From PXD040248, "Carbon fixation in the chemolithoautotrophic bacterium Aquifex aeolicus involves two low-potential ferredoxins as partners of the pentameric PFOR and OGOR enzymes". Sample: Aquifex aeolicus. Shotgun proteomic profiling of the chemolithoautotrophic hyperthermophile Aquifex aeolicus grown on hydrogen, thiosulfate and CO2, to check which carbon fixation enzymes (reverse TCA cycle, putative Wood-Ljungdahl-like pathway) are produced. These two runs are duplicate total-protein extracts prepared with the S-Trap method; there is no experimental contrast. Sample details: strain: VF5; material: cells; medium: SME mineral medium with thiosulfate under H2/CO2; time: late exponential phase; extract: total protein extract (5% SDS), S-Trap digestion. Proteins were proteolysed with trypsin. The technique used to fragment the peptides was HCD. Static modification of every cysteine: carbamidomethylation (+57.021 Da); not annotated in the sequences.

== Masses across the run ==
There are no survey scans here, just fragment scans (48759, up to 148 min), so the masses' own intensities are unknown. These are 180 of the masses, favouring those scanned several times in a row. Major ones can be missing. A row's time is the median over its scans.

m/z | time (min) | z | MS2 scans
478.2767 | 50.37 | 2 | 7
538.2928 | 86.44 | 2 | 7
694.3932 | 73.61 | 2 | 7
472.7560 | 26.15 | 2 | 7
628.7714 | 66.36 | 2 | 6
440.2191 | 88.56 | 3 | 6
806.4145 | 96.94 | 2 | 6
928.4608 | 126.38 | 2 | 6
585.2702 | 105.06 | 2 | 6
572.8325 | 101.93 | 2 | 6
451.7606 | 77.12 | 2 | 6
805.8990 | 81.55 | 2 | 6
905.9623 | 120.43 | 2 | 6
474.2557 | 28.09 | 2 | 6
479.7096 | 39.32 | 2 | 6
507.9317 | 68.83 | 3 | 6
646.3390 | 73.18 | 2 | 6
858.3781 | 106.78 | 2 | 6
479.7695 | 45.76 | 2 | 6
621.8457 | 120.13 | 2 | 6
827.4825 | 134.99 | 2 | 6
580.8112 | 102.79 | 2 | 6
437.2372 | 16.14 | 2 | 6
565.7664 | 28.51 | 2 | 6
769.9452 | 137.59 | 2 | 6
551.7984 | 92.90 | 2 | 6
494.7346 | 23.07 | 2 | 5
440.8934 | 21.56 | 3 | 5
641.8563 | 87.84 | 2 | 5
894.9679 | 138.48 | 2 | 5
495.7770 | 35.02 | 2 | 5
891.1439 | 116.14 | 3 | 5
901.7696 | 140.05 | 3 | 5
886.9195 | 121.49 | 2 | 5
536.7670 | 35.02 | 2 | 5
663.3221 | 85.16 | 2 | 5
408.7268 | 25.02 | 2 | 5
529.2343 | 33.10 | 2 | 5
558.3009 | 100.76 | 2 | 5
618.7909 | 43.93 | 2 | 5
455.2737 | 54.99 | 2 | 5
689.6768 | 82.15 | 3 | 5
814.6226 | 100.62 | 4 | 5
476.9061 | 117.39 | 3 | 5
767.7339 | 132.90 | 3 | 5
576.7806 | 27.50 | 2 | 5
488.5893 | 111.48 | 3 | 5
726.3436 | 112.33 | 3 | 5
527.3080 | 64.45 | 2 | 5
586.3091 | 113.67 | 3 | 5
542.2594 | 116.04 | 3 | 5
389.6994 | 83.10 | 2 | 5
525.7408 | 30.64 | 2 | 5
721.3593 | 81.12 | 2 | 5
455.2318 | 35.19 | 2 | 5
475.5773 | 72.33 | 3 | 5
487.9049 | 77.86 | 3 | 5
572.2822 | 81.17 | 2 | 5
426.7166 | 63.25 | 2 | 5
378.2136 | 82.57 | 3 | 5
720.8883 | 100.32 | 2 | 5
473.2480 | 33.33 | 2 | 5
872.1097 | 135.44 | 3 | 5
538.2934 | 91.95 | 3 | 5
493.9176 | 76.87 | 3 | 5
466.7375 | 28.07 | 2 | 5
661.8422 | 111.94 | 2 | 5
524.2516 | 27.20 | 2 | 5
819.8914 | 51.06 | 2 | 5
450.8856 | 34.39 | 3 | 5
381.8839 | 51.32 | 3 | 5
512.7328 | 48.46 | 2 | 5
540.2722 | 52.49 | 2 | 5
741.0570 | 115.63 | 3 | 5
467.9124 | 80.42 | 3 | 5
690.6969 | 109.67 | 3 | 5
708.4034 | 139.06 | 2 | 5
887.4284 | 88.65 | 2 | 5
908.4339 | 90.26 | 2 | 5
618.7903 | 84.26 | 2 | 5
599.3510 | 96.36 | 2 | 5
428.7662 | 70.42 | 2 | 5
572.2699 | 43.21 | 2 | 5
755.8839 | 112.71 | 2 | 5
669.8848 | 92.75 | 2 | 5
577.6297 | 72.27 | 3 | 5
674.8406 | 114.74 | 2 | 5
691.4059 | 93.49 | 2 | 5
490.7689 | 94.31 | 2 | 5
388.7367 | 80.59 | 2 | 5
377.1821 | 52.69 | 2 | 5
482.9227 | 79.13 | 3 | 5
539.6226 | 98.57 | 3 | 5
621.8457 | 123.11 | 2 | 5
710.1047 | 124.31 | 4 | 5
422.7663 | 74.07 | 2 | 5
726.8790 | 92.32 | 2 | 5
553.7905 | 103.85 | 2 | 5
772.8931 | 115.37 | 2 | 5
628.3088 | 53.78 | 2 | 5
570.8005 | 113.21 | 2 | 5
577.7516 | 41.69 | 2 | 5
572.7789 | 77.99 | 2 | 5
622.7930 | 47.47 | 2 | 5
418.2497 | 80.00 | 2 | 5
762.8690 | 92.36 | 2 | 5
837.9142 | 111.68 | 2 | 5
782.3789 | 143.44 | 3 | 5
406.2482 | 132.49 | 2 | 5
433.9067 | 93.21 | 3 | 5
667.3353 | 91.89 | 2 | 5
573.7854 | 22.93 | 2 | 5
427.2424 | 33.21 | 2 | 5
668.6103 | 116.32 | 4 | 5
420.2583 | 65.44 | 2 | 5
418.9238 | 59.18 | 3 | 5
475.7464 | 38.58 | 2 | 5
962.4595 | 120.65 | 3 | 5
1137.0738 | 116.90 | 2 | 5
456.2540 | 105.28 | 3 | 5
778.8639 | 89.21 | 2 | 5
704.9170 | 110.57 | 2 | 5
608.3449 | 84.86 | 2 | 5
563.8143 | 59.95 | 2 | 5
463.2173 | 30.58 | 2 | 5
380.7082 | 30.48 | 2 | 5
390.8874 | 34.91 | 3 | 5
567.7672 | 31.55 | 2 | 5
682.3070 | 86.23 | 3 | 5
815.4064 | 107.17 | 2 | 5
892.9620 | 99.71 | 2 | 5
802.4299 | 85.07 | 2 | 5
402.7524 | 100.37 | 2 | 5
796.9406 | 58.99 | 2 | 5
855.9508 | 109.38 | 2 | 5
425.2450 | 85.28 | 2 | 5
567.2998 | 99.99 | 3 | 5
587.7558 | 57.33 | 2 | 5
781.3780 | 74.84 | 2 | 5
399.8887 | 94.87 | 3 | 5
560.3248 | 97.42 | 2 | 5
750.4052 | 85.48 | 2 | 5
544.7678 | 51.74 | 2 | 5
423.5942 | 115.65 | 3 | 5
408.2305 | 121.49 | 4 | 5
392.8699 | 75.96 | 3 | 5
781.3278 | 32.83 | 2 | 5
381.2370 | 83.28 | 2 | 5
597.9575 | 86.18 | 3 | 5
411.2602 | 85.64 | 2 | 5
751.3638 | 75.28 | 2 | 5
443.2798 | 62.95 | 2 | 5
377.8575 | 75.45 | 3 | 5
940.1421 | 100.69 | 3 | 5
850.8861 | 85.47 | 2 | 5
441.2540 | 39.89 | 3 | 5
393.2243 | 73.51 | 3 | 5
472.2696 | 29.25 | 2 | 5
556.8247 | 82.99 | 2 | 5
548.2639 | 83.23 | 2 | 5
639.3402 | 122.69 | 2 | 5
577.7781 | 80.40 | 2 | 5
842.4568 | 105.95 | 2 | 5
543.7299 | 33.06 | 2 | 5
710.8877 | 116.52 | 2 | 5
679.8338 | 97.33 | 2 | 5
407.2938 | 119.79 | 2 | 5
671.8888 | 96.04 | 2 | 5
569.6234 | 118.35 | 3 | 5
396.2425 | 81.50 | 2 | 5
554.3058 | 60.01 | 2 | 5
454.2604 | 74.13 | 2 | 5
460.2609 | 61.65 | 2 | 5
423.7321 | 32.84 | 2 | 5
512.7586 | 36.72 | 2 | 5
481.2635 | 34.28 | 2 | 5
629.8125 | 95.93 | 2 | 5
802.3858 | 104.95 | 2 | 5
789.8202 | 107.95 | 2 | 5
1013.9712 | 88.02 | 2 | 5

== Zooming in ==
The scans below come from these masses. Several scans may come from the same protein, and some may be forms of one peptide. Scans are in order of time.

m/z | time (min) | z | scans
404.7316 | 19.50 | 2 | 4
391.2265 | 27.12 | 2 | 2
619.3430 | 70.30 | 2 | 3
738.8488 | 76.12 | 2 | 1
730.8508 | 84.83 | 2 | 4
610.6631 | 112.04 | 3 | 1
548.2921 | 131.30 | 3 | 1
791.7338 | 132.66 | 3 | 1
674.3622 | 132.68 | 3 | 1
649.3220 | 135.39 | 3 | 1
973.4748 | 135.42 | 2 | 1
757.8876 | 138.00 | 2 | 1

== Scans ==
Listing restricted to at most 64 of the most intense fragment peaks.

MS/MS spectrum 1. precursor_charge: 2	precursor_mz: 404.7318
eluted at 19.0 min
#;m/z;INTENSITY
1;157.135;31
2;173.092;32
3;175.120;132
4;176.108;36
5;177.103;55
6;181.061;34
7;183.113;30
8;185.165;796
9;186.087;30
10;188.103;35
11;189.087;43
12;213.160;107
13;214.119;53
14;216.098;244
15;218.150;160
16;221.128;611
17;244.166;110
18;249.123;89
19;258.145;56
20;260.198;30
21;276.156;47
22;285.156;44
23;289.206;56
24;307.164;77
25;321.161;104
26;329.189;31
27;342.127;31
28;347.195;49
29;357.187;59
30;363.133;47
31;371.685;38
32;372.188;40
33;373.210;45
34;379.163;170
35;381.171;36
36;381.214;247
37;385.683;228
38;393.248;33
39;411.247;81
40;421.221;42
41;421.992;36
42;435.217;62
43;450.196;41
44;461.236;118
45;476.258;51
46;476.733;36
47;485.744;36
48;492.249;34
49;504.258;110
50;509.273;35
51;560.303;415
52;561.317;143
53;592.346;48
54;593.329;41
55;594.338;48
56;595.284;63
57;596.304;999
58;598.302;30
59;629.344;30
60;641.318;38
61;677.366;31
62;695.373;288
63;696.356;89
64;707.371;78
Peak identities:
y5+	596.304
a2+	185.165
y6+	695.373
y3+	381.214
int SQY	379.163
y2+	218.150
b2+	213.160
int SQYA	450.196
y4+	509.273
y4-NH3+	492.249
y6-H2O+	677.366
Putative peptide: LVSQYAK
Confidence: confident, 99%

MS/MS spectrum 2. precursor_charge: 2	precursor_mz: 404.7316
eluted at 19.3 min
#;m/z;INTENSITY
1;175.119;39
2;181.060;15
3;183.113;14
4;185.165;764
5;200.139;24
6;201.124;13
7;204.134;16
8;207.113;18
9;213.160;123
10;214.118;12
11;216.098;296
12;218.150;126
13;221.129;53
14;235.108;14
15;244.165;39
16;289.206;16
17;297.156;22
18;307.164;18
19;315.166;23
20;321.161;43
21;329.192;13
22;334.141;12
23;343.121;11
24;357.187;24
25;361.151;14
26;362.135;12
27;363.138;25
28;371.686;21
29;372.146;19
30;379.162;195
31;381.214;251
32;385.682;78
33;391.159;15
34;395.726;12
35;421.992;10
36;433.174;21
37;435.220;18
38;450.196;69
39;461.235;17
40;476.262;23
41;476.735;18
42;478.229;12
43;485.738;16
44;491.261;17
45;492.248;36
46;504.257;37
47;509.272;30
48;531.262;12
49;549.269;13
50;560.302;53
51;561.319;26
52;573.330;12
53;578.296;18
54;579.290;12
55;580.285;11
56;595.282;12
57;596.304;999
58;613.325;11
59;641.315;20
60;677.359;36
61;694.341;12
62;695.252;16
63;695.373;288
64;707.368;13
Same precursor as scan 1 and at about the same time. Recurring here: that scan's b2+, y2+, y3+, y4+, y5+ and y6+.
Peak identities:
y5+	596.304
a2+	185.165
int SQ	216.098
y6+	695.373
y3+	381.214
int SQY	379.162
y2+	218.150
b2+	213.160
int SQYA	450.196
y4-NH3+	492.248
y6-H2O+	677.359
y4+	509.272
y2-H2O+	200.139
int VSQ	315.166
int VSQ-H2O	297.156
int YA-CO	207.113
y5-H2O+	578.296
y4-H2O+	491.261
int SQY-H2O	361.151
int YA	235.108
y2-NH3+	201.124
int VSQY	478.229
prec-H2O++	395.726
Putative peptide: LVSQYAK
Confidence: confident, 99%

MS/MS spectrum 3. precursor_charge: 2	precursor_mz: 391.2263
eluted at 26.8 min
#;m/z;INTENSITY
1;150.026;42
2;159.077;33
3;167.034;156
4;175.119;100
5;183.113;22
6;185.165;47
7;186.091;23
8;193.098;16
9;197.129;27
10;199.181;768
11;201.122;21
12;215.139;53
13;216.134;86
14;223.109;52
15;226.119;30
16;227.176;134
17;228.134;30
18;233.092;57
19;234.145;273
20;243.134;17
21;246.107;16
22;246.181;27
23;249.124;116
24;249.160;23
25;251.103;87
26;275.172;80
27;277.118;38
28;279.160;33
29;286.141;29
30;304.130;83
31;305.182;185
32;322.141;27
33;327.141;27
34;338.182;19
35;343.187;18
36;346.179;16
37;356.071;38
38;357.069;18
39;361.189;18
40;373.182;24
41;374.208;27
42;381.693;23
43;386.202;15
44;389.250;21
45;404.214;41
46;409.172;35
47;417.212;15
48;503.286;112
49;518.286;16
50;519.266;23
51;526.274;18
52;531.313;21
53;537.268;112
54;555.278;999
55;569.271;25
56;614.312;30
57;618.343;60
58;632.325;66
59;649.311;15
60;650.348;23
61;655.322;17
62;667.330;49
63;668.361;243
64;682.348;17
Peak identities:
y5+	555.278
a2+	199.181
y2+	234.145
y6+	668.361
y3+	305.182
b2+	227.176
y5-H2O+	537.268
int YS	251.103
y2-H2O+	216.134
int YSA-H2O	304.130
int YS-H2O	233.092
int YS-CO	223.109
int YSAS	409.172
int SA	159.077
int YSA	322.141
y4-H2O+	374.208
y6-H2O+	650.348
int SAS	246.107
Putative peptide: LIYSASK
Confidence: doubtful, 30%
Alternative assignments: another sequence or form - leaning, 70%

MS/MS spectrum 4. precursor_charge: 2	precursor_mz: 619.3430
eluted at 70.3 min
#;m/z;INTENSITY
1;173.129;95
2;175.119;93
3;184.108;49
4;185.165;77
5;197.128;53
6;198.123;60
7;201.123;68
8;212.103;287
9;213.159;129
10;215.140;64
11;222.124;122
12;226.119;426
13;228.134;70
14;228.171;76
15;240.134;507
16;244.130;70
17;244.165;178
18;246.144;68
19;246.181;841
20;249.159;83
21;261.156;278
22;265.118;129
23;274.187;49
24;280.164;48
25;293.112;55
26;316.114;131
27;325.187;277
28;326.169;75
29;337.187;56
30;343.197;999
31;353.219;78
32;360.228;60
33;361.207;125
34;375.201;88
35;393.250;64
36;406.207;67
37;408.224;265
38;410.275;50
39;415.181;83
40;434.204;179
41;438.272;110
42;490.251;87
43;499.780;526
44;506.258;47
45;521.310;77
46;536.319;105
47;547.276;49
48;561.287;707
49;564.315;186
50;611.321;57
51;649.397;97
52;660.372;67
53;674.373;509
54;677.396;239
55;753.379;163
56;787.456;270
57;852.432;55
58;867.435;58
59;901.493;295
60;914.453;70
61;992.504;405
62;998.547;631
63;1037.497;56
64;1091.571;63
Peak identities:
y3-H2O+	343.197
y2+	246.181
y5+	561.287
y9+	998.547
y9++	499.780
y6+	674.373
b2+	240.134
b9+	992.504
y8+	901.493
int PN	212.103
int PNL	325.187
y7+	787.456
b6+	677.396
b5+	564.315
b4-NH3+	434.204
int AED	316.114
y3+	361.207
b2-H2O+	222.124
int PNLI	438.272
a5+	536.319
y4+	490.251
int AEDV	415.181
y2-H2O+	228.171
int NL	228.134
b6-NH3+	660.372
b10+	1091.571
b3+	337.187
int PN-CO	184.108
Putative peptide: [Gln->pyro-Glu]-QKPNLIAEDVK
Confidence: confident, 99%

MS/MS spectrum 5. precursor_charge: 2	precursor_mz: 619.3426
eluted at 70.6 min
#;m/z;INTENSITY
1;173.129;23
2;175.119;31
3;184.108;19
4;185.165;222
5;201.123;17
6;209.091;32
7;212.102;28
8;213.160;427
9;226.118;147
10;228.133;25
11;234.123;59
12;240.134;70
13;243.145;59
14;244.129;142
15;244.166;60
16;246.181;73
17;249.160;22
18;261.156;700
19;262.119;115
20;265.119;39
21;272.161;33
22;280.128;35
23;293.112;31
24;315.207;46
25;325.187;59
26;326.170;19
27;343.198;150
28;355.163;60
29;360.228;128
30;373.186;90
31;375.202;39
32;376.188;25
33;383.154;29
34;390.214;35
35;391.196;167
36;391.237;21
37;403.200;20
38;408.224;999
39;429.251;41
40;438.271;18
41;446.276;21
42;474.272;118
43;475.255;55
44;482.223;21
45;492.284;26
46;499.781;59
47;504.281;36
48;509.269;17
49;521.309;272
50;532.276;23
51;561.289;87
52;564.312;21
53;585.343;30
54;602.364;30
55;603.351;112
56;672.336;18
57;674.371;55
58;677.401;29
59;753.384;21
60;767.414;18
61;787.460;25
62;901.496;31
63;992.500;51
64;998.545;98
The same precursor as scan 4 and at about the same time. The peaks in common include that scan's b9+, y2+, y5+, y6+, y7+, y8+, y9+ and y9++.
Peak identities:
y3-H2O+	343.198
y9+	998.545
y5+	561.289
y2+	246.181
b2+	240.134
y9++	499.781
y6+	674.371
b9+	992.500
y8+	901.496
b6+	677.401
y7+	787.460
b5+	564.312
Putative peptide: [Gln->pyro-Glu]-QKPNLIAEDVK
Confidence: fairly confident, 90%

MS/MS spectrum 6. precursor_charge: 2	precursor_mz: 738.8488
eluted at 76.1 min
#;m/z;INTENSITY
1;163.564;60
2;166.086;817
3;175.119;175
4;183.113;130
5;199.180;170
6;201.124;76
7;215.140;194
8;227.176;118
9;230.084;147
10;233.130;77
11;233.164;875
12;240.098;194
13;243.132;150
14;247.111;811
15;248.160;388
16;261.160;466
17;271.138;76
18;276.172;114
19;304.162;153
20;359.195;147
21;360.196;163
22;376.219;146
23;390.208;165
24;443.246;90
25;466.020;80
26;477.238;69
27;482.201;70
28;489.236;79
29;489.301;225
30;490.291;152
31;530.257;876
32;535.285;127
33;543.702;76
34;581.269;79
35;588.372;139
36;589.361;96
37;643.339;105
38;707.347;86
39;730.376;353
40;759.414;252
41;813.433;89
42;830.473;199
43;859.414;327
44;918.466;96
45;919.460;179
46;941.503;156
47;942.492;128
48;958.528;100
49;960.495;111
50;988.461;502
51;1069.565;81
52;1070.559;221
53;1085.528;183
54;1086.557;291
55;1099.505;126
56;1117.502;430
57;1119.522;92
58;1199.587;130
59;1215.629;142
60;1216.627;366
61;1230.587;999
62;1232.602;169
Peak identities:
y10+	1230.587
y4+	530.257
b2+	247.111
y8+	988.461
y9+	1117.502
y6+	730.376
y7+	859.414
y1+	175.119
b3+	360.196
y2+	304.162
b2-CH4SO+	183.113
y5+	643.339
b4+	489.236
Putative peptide: VM[Oxidation]LEEESIPEER
Confidence: confident, 99%

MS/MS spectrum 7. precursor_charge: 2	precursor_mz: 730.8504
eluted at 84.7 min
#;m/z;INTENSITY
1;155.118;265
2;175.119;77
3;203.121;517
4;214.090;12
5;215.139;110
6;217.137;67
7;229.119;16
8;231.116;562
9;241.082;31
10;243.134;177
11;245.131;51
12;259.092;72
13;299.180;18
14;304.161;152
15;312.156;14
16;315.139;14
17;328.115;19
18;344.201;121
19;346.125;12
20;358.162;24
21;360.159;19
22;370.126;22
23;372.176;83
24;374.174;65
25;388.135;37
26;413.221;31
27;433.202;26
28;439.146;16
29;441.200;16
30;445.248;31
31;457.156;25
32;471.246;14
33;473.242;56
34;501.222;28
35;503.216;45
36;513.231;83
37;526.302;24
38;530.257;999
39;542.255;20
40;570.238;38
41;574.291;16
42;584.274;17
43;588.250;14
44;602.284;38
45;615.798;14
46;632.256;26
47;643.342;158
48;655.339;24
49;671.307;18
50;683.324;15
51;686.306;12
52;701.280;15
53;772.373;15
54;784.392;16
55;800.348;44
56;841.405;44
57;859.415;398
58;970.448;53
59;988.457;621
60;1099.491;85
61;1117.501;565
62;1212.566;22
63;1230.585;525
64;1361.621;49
Against scan 6, the neutral mass is about 16.00 Da lighter. The peaks in common include that scan's y1+, y2+, y4+, y5+, y7+, y8+, y9+ and y10+. Shifted by that mass: that scan's b2+ to 231.116, b3+ to 344.201, b4+ to 473.242.
Peak identities:
y4+	530.257
y8+	988.457
y9+	1117.501
b2+	231.116
y10+	1230.585
a2+	203.121
y7+	859.415
int LE	243.134
y5+	643.342
y2+	304.161
b3+	344.201
int LE-CO	215.139
y9-H2O+	1099.491
int LEE	372.176
y4-NH3+	513.231
y1+	175.119
int EE	259.092
int ML-CO	217.137
int MLE	374.174
b4+	473.242
y8-H2O+	970.448
int ML	245.131
y11+	1361.621
int MLEE	503.216
b7-H2O+	800.348
y7-H2O+	841.405
b5+	602.284
int EEE	388.135
int EE-H2O	241.082
a4+	445.248
int LEEE	501.222
y3+	433.202
y10-H2O+	1212.566
int EEE-H2O	370.126
int EES-H2O	328.115
b5-H2O+	584.274
a5+	574.291
y10++	615.798
int EES	346.125
Putative peptide: VMLEEESIPEER
Confidence: fairly confident, 95%

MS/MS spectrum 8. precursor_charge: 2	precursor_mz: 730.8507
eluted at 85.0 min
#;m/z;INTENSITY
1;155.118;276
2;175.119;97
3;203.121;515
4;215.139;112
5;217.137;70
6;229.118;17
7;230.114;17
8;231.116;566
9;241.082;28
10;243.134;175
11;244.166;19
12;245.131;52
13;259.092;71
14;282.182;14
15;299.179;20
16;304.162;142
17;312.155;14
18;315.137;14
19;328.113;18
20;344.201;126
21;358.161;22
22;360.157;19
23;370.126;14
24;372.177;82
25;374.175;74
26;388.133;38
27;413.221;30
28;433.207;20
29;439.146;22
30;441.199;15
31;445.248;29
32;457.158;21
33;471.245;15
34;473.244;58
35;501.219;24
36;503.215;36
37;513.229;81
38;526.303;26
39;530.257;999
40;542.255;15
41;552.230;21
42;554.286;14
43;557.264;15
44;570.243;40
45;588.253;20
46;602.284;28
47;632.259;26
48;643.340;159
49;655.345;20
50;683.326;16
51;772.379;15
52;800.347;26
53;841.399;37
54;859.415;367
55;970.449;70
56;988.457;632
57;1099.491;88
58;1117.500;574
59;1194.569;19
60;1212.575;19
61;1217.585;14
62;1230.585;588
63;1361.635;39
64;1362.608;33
Same precursor as scan 7 and at about the same time. Shared peaks include scan 7's y3+, y4+, y5+, y7+, y8+, y9+, y10+ and y11+.
Peak identities:
y4+	530.257
y8+	988.457
y10+	1230.585
y9+	1117.500
b2+	231.116
a2+	203.121
y7+	859.415
int LE	243.134
y5+	643.340
y2+	304.162
b3+	344.201
int LE-CO	215.139
y1+	175.119
y9-H2O+	1099.491
int LEE	372.177
y4-NH3+	513.229
int MLE	374.175
int EE	259.092
y8-H2O+	970.449
int ML-CO	217.137
b4+	473.244
int ML	245.131
y11+	1361.635
int EEE	388.133
y7-H2O+	841.399
int MLEE	503.215
a4+	445.248
int EE-H2O	241.082
b5+	602.284
b7-H2O+	800.347
int LEEE	501.219
y3+	433.207
y10-H2O+	1212.575
int EEE-H2O	370.126
Putative peptide: VMLEEESIPEER
Confidence: confident, 98%

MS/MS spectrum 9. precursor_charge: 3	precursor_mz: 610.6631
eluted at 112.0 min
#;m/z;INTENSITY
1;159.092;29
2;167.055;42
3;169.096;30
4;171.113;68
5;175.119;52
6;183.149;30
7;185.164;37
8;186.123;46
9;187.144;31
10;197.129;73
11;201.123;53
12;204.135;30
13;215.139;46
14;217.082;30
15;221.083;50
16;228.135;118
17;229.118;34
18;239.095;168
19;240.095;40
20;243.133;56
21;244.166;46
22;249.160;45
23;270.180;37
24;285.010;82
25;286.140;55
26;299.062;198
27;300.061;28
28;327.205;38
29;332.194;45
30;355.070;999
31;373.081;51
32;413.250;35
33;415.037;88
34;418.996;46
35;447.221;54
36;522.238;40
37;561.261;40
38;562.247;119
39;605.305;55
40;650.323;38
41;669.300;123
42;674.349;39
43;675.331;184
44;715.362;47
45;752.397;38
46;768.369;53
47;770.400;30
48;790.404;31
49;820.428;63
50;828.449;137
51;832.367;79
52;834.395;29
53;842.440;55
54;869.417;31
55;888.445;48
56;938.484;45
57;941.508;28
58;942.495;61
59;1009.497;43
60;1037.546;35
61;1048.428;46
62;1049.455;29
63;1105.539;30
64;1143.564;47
Peak identities:
b2+	228.135
y7+	842.440
y10+	1143.564
y2+	244.166
b3+	327.205
Putative peptide: VQVVFISVDPERDTPK with an M+1 precursor
Confidence: doubtful, 25%
Alternative assignments: another sequence or form - leaning, 75%

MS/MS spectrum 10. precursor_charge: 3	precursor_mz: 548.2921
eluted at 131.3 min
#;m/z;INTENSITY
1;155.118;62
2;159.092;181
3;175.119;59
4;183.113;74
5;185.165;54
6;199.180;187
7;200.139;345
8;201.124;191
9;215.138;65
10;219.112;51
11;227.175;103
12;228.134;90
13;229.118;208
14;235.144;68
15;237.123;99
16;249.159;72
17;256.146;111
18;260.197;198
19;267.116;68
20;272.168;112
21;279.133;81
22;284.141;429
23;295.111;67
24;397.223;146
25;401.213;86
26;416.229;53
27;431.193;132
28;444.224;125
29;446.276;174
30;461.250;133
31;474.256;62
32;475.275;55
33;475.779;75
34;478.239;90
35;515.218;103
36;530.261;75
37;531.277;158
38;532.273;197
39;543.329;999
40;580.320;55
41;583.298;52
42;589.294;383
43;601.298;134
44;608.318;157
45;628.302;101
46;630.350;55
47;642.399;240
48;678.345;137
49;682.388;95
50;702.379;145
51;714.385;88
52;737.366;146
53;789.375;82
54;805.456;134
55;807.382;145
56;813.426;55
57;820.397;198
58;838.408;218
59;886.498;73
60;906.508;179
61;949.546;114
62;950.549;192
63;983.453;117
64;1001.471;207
Peak identities:
y4+	543.329
y5+	642.399
b7+	838.408
b8+	1001.471
b7-H2O+	820.397
y2+	260.197
immonium W	159.092
y7+	906.508
y3+	446.276
b5+	608.318
int PWI	397.223
b6+	737.366
y6+	805.456
b4+	461.250
b4-NH3+	444.224
b8-H2O+	983.453
y4++	272.168
a5+	580.320
y9-NH3++	583.298
Putative peptide: KGFQFETYVPWIK
Confidence: confident, 99%

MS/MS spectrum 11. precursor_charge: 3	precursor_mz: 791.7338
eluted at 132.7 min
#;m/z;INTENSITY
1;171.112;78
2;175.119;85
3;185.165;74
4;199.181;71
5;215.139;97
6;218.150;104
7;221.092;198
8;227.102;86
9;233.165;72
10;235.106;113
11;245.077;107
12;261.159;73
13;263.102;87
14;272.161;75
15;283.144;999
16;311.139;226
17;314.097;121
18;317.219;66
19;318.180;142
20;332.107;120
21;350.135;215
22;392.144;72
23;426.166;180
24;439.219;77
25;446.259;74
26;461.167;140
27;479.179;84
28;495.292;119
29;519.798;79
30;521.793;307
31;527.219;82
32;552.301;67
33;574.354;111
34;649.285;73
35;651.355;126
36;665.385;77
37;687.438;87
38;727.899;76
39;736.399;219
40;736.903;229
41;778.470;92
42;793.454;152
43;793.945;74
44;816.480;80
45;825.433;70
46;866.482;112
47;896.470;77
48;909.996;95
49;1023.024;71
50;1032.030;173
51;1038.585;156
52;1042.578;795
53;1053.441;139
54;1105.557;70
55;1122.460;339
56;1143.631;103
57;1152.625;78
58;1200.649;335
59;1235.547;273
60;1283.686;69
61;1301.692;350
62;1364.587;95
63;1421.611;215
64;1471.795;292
Peak identities:
a2+	283.144
y9+	1042.578
y12+	1301.692
y11+	1200.649
y9++	521.793
y14+	1471.795
y14++ isotope	736.903
b2+	311.139
y14++	736.399
b3+	426.166
y19++	1032.030
int FLG	318.180
y12++	651.355
int DES-H2O	314.097
int DES	332.107
int SF	235.106
y16++	866.482
y5+	574.354
int DE	245.077
y2+	218.150
y10+	1143.631
int LT	215.139
y17++	909.996
y6+	687.438
int FD	263.102
int PE	227.102
int FDES	479.179
y7+	816.480
int LG	171.112
y14-NH3++	727.899
int GLT	272.161
y4+	446.259
int FL	261.159
int FDE	392.144
int FL-CO	233.165
y19-H2O++	1023.024
y20++	1105.557
y12-H2O+	1283.686
y3+	317.219
Putative peptide: YFDESFLGLTGTPEEIKEVAK
Confidence: confident, 99%

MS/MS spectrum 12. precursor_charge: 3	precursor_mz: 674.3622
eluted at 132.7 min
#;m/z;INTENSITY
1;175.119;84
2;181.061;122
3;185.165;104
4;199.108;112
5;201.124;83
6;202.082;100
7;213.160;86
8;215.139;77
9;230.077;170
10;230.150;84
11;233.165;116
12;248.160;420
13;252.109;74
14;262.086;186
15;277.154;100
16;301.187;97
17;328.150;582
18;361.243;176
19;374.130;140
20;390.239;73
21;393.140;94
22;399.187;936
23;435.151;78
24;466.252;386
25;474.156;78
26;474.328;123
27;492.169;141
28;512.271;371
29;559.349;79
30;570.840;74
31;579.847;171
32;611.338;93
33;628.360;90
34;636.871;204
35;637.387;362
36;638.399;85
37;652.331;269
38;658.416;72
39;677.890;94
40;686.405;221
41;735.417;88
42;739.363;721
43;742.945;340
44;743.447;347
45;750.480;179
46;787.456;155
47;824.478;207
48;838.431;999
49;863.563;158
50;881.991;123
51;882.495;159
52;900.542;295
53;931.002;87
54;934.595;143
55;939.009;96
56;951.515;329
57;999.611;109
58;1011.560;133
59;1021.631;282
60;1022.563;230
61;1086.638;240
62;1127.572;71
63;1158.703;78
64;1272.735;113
Peak identities:
y2+	248.160
y5+	637.387
y13++ isotope	743.447
y13++	742.945
y9+	1021.631
y12++	686.405
y14++	824.478
y11++	636.871
y6+	750.480
y3+	361.243
y10++	579.847
y15++ isotope	882.495
y7+	863.563
y8+	934.595
b4+	374.130
y15++	881.991
y4+	474.328
y11+	1272.735
y16++	939.009
y12-NH3++	677.890
int NDY	393.140
y11-NH3++	628.360
y2-H2O+	230.150
y10+	1158.703
y10-H2O++	570.840
int LIY	390.239
Putative peptide: GSNDYLVNHSALIYLITK
Confidence: confident, 99%
Probable co-eluting peptide: NM[Oxidation]SVLEVAELVK/2 at m/z 674.36, with b2+ 262.086, y5+ 559.349, y6+ 658.416, y7+ 787.456, y8+ 900.542, y9+ 999.611, y10+ 1086.638

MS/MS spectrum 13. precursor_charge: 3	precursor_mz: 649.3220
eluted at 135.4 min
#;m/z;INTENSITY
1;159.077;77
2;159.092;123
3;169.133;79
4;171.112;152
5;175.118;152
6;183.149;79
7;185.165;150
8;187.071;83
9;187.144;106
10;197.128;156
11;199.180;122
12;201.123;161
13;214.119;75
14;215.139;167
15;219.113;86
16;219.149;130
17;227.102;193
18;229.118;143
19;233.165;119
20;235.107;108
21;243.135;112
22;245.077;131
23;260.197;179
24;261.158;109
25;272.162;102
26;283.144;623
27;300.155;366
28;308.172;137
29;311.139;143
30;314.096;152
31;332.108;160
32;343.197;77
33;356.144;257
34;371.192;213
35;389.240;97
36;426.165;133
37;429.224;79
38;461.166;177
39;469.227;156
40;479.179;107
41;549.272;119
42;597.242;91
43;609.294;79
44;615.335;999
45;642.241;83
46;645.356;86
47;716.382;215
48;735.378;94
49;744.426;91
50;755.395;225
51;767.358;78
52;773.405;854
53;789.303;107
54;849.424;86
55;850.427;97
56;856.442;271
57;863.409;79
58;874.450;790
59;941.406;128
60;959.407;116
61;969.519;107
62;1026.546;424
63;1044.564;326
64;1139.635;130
Relative to scan 11, this peptide measures about 427.24 Da lighter. Recurring here: scan 11's b2+ and b3+. Shifted by that mass, divided by the ion's charge: scan 11's y6+ to 260.197 (y2+ here), y7+ to 389.240 (y3+ here), y9+ to 615.335 (y5+ here), y9++ to 308.172 (y5++ here), y10+ to 716.382 (y6+ here).
Peak identities:
y5+	615.335
y7+	773.405
y8+	874.450
a2+	283.144
y10-H2O+	1026.546
y10+	1044.564
y8-H2O+	856.442
int PEE	356.144
y7-H2O+	755.395
y6+	716.382
int PE	227.102
y2+	260.197
int LT	215.139
int DES	332.108
int LT-H2O	197.128
int PEEI	469.227
int DES-H2O	314.096
int LG	171.112
b2+	311.139
y5++	308.172
b3+	426.165
int DE	245.077
y11-H2O+	1139.635
b8-H2O+	941.406
int FL-CO	233.165
b8+	959.407
int EI	243.135
int FL	261.158
int SF	235.107
y9-H2O+	969.519
int FDES	479.179
b6+	789.303
int LT-CO	187.144
int GLT	272.162
y3+	389.240
b5+	642.241
int TG	159.077
Putative peptide: YFDESFLGLTGTPEEIK
Confidence: confident, 99%

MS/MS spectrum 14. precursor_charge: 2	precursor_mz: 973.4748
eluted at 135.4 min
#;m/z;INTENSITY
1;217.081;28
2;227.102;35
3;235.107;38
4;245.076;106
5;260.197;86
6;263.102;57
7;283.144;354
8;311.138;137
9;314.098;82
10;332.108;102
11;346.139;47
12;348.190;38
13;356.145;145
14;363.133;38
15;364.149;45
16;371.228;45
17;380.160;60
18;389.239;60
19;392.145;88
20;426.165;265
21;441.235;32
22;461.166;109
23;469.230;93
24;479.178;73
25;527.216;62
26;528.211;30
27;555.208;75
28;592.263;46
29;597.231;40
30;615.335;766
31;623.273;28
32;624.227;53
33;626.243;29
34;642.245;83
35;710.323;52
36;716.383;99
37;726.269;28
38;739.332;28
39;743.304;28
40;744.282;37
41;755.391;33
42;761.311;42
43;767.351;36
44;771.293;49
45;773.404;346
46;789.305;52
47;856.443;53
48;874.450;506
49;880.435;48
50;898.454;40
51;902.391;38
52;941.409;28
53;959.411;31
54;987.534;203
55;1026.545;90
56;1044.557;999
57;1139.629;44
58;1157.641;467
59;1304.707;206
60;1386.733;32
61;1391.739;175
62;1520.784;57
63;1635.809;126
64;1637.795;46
The same neutral mass as scan 13, in a different charge state and at about the same time. The peaks in common include scan 13's b8+, y2+, y3+, y5+, y6+, y7+, y8+ and y10+.
Peak identities:
y10+	1044.557
y5+	615.335
y8+	874.450
y11+	1157.641
a2+	283.144
y7+	773.404
b3+	426.165
y12+	1304.707
y9+	987.534
y13+	1391.739
int PEE	356.145
b2+	311.138
y15+	1635.809
int DE	245.076
int DES	332.108
y6+	716.383
int PEEI	469.230
y10-H2O+	1026.545
int FDE	392.145
y2+	260.197
b5+	642.245
int DES-H2O	314.098
b4+	555.208
int FDES	479.178
a4+	527.216
y3+	389.239
y14+	1520.784
int FD	263.102
b5-H2O+	624.227
y8-H2O+	856.443
b6+	789.305
b6-H2O+	771.293
int ESF-H2O	346.139
int ESF	364.149
y3-H2O+	371.228
y11-H2O+	1139.629
a6+	761.311
int SFL	348.190
b7+	902.391
int SF	235.107
int PE	227.102
y7-H2O+	755.391
b8+	959.411
b8-H2O+	941.409
int ES	217.081
Putative peptide: YFDESFLGLTGTPEEIK
Confidence: confident, 99%

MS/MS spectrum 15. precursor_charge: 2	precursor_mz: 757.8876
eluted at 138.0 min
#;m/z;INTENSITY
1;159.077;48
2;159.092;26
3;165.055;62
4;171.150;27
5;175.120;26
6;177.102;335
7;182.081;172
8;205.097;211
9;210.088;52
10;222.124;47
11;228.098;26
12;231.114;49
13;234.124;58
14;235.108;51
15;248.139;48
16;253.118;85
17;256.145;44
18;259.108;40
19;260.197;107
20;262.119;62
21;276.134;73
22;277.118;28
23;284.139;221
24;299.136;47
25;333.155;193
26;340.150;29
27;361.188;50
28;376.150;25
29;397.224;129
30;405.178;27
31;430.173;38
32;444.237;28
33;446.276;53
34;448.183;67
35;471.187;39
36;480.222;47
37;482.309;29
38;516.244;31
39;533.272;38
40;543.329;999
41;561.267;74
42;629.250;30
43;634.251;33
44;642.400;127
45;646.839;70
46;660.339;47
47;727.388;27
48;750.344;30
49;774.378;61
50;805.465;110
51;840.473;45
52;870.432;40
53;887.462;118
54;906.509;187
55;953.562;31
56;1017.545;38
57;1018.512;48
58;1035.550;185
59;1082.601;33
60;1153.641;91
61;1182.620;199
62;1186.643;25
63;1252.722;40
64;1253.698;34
Compared with scan 10, this peptide measures about 128.09 Da lighter. Recurring here: that scan's y2+, y3+, y4+, y5+, y6+ and y7+. Shifted by that mass: that scan's b4+ to 333.155 (b3+ here), b5+ to 480.222 (b4+ here).
Peak identities:
y4+	543.329
a2+	177.102
int PW	284.139
b2+	205.097
y9+	1182.620
b3+	333.155
y7+	906.509
y8+	1035.550
int PWI	397.224
y5+	642.400
y6+	805.465
y2+	260.197
int FQ	276.134
y10-H2O++	646.839
y3+	446.276
int FQ-CO	248.139
b4+	480.222
int PW-CO	256.145
int FE-H2O	259.108
y8-H2O+	1017.545
int FE	277.118
int QFE	405.178
immonium W	159.092
Putative peptide: GFQFETYVPWIK
Confidence: confident, 99%

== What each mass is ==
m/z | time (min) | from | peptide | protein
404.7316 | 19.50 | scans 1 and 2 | LVSQYAK | Thioredoxin domain-containing protein (O67113)
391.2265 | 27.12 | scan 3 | LIYSASK (only a guess) | Thioredoxin domain-containing protein (O67113), if the peptide is right
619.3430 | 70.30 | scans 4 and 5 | [Gln->pyro-Glu]-QKPNLIAEDVK | Thioredoxin domain-containing protein (O67113)
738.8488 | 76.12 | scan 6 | VM[Oxidation]LEEESIPEER | nuoM1
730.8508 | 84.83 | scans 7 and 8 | VMLEEESIPEER | nuoM1
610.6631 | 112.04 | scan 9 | VQVVFISVDPERDTPK with an M+1 precursor (only a guess) | Thioredoxin domain-containing protein (O67113), if the peptide is right
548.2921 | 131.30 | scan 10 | KGFQFETYVPWIK | nuoM1
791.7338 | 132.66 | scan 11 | YFDESFLGLTGTPEEIKEVAK | Thioredoxin domain-containing protein (O67113)
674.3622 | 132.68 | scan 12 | GSNDYLVNHSALIYLITK | Thioredoxin domain-containing protein (O67113)
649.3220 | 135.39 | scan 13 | YFDESFLGLTGTPEEIK | Thioredoxin domain-containing protein (O67113)
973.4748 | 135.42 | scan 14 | YFDESFLGLTGTPEEIK | Thioredoxin domain-containing protein (O67113)
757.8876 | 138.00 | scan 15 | GFQFETYVPWIK | nuoM1

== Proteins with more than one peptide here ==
- Scans 1, 2, 4, 5, 11, 12, 13 and 14: 5 peptides of Thioredoxin domain-containing protein (aq_988, O67113). These scans cover residues 113-140, 153-170 and 183-193 of its 197 residues. Scans 3 and 9 may belong here too.
- Scans 6, 7, 8, 10 and 15: 3 peptides of NADH dehydrogenase I chain M (nuoM1, O67341). These scans cover residues 55-67 and 431-442 of its 491 residues.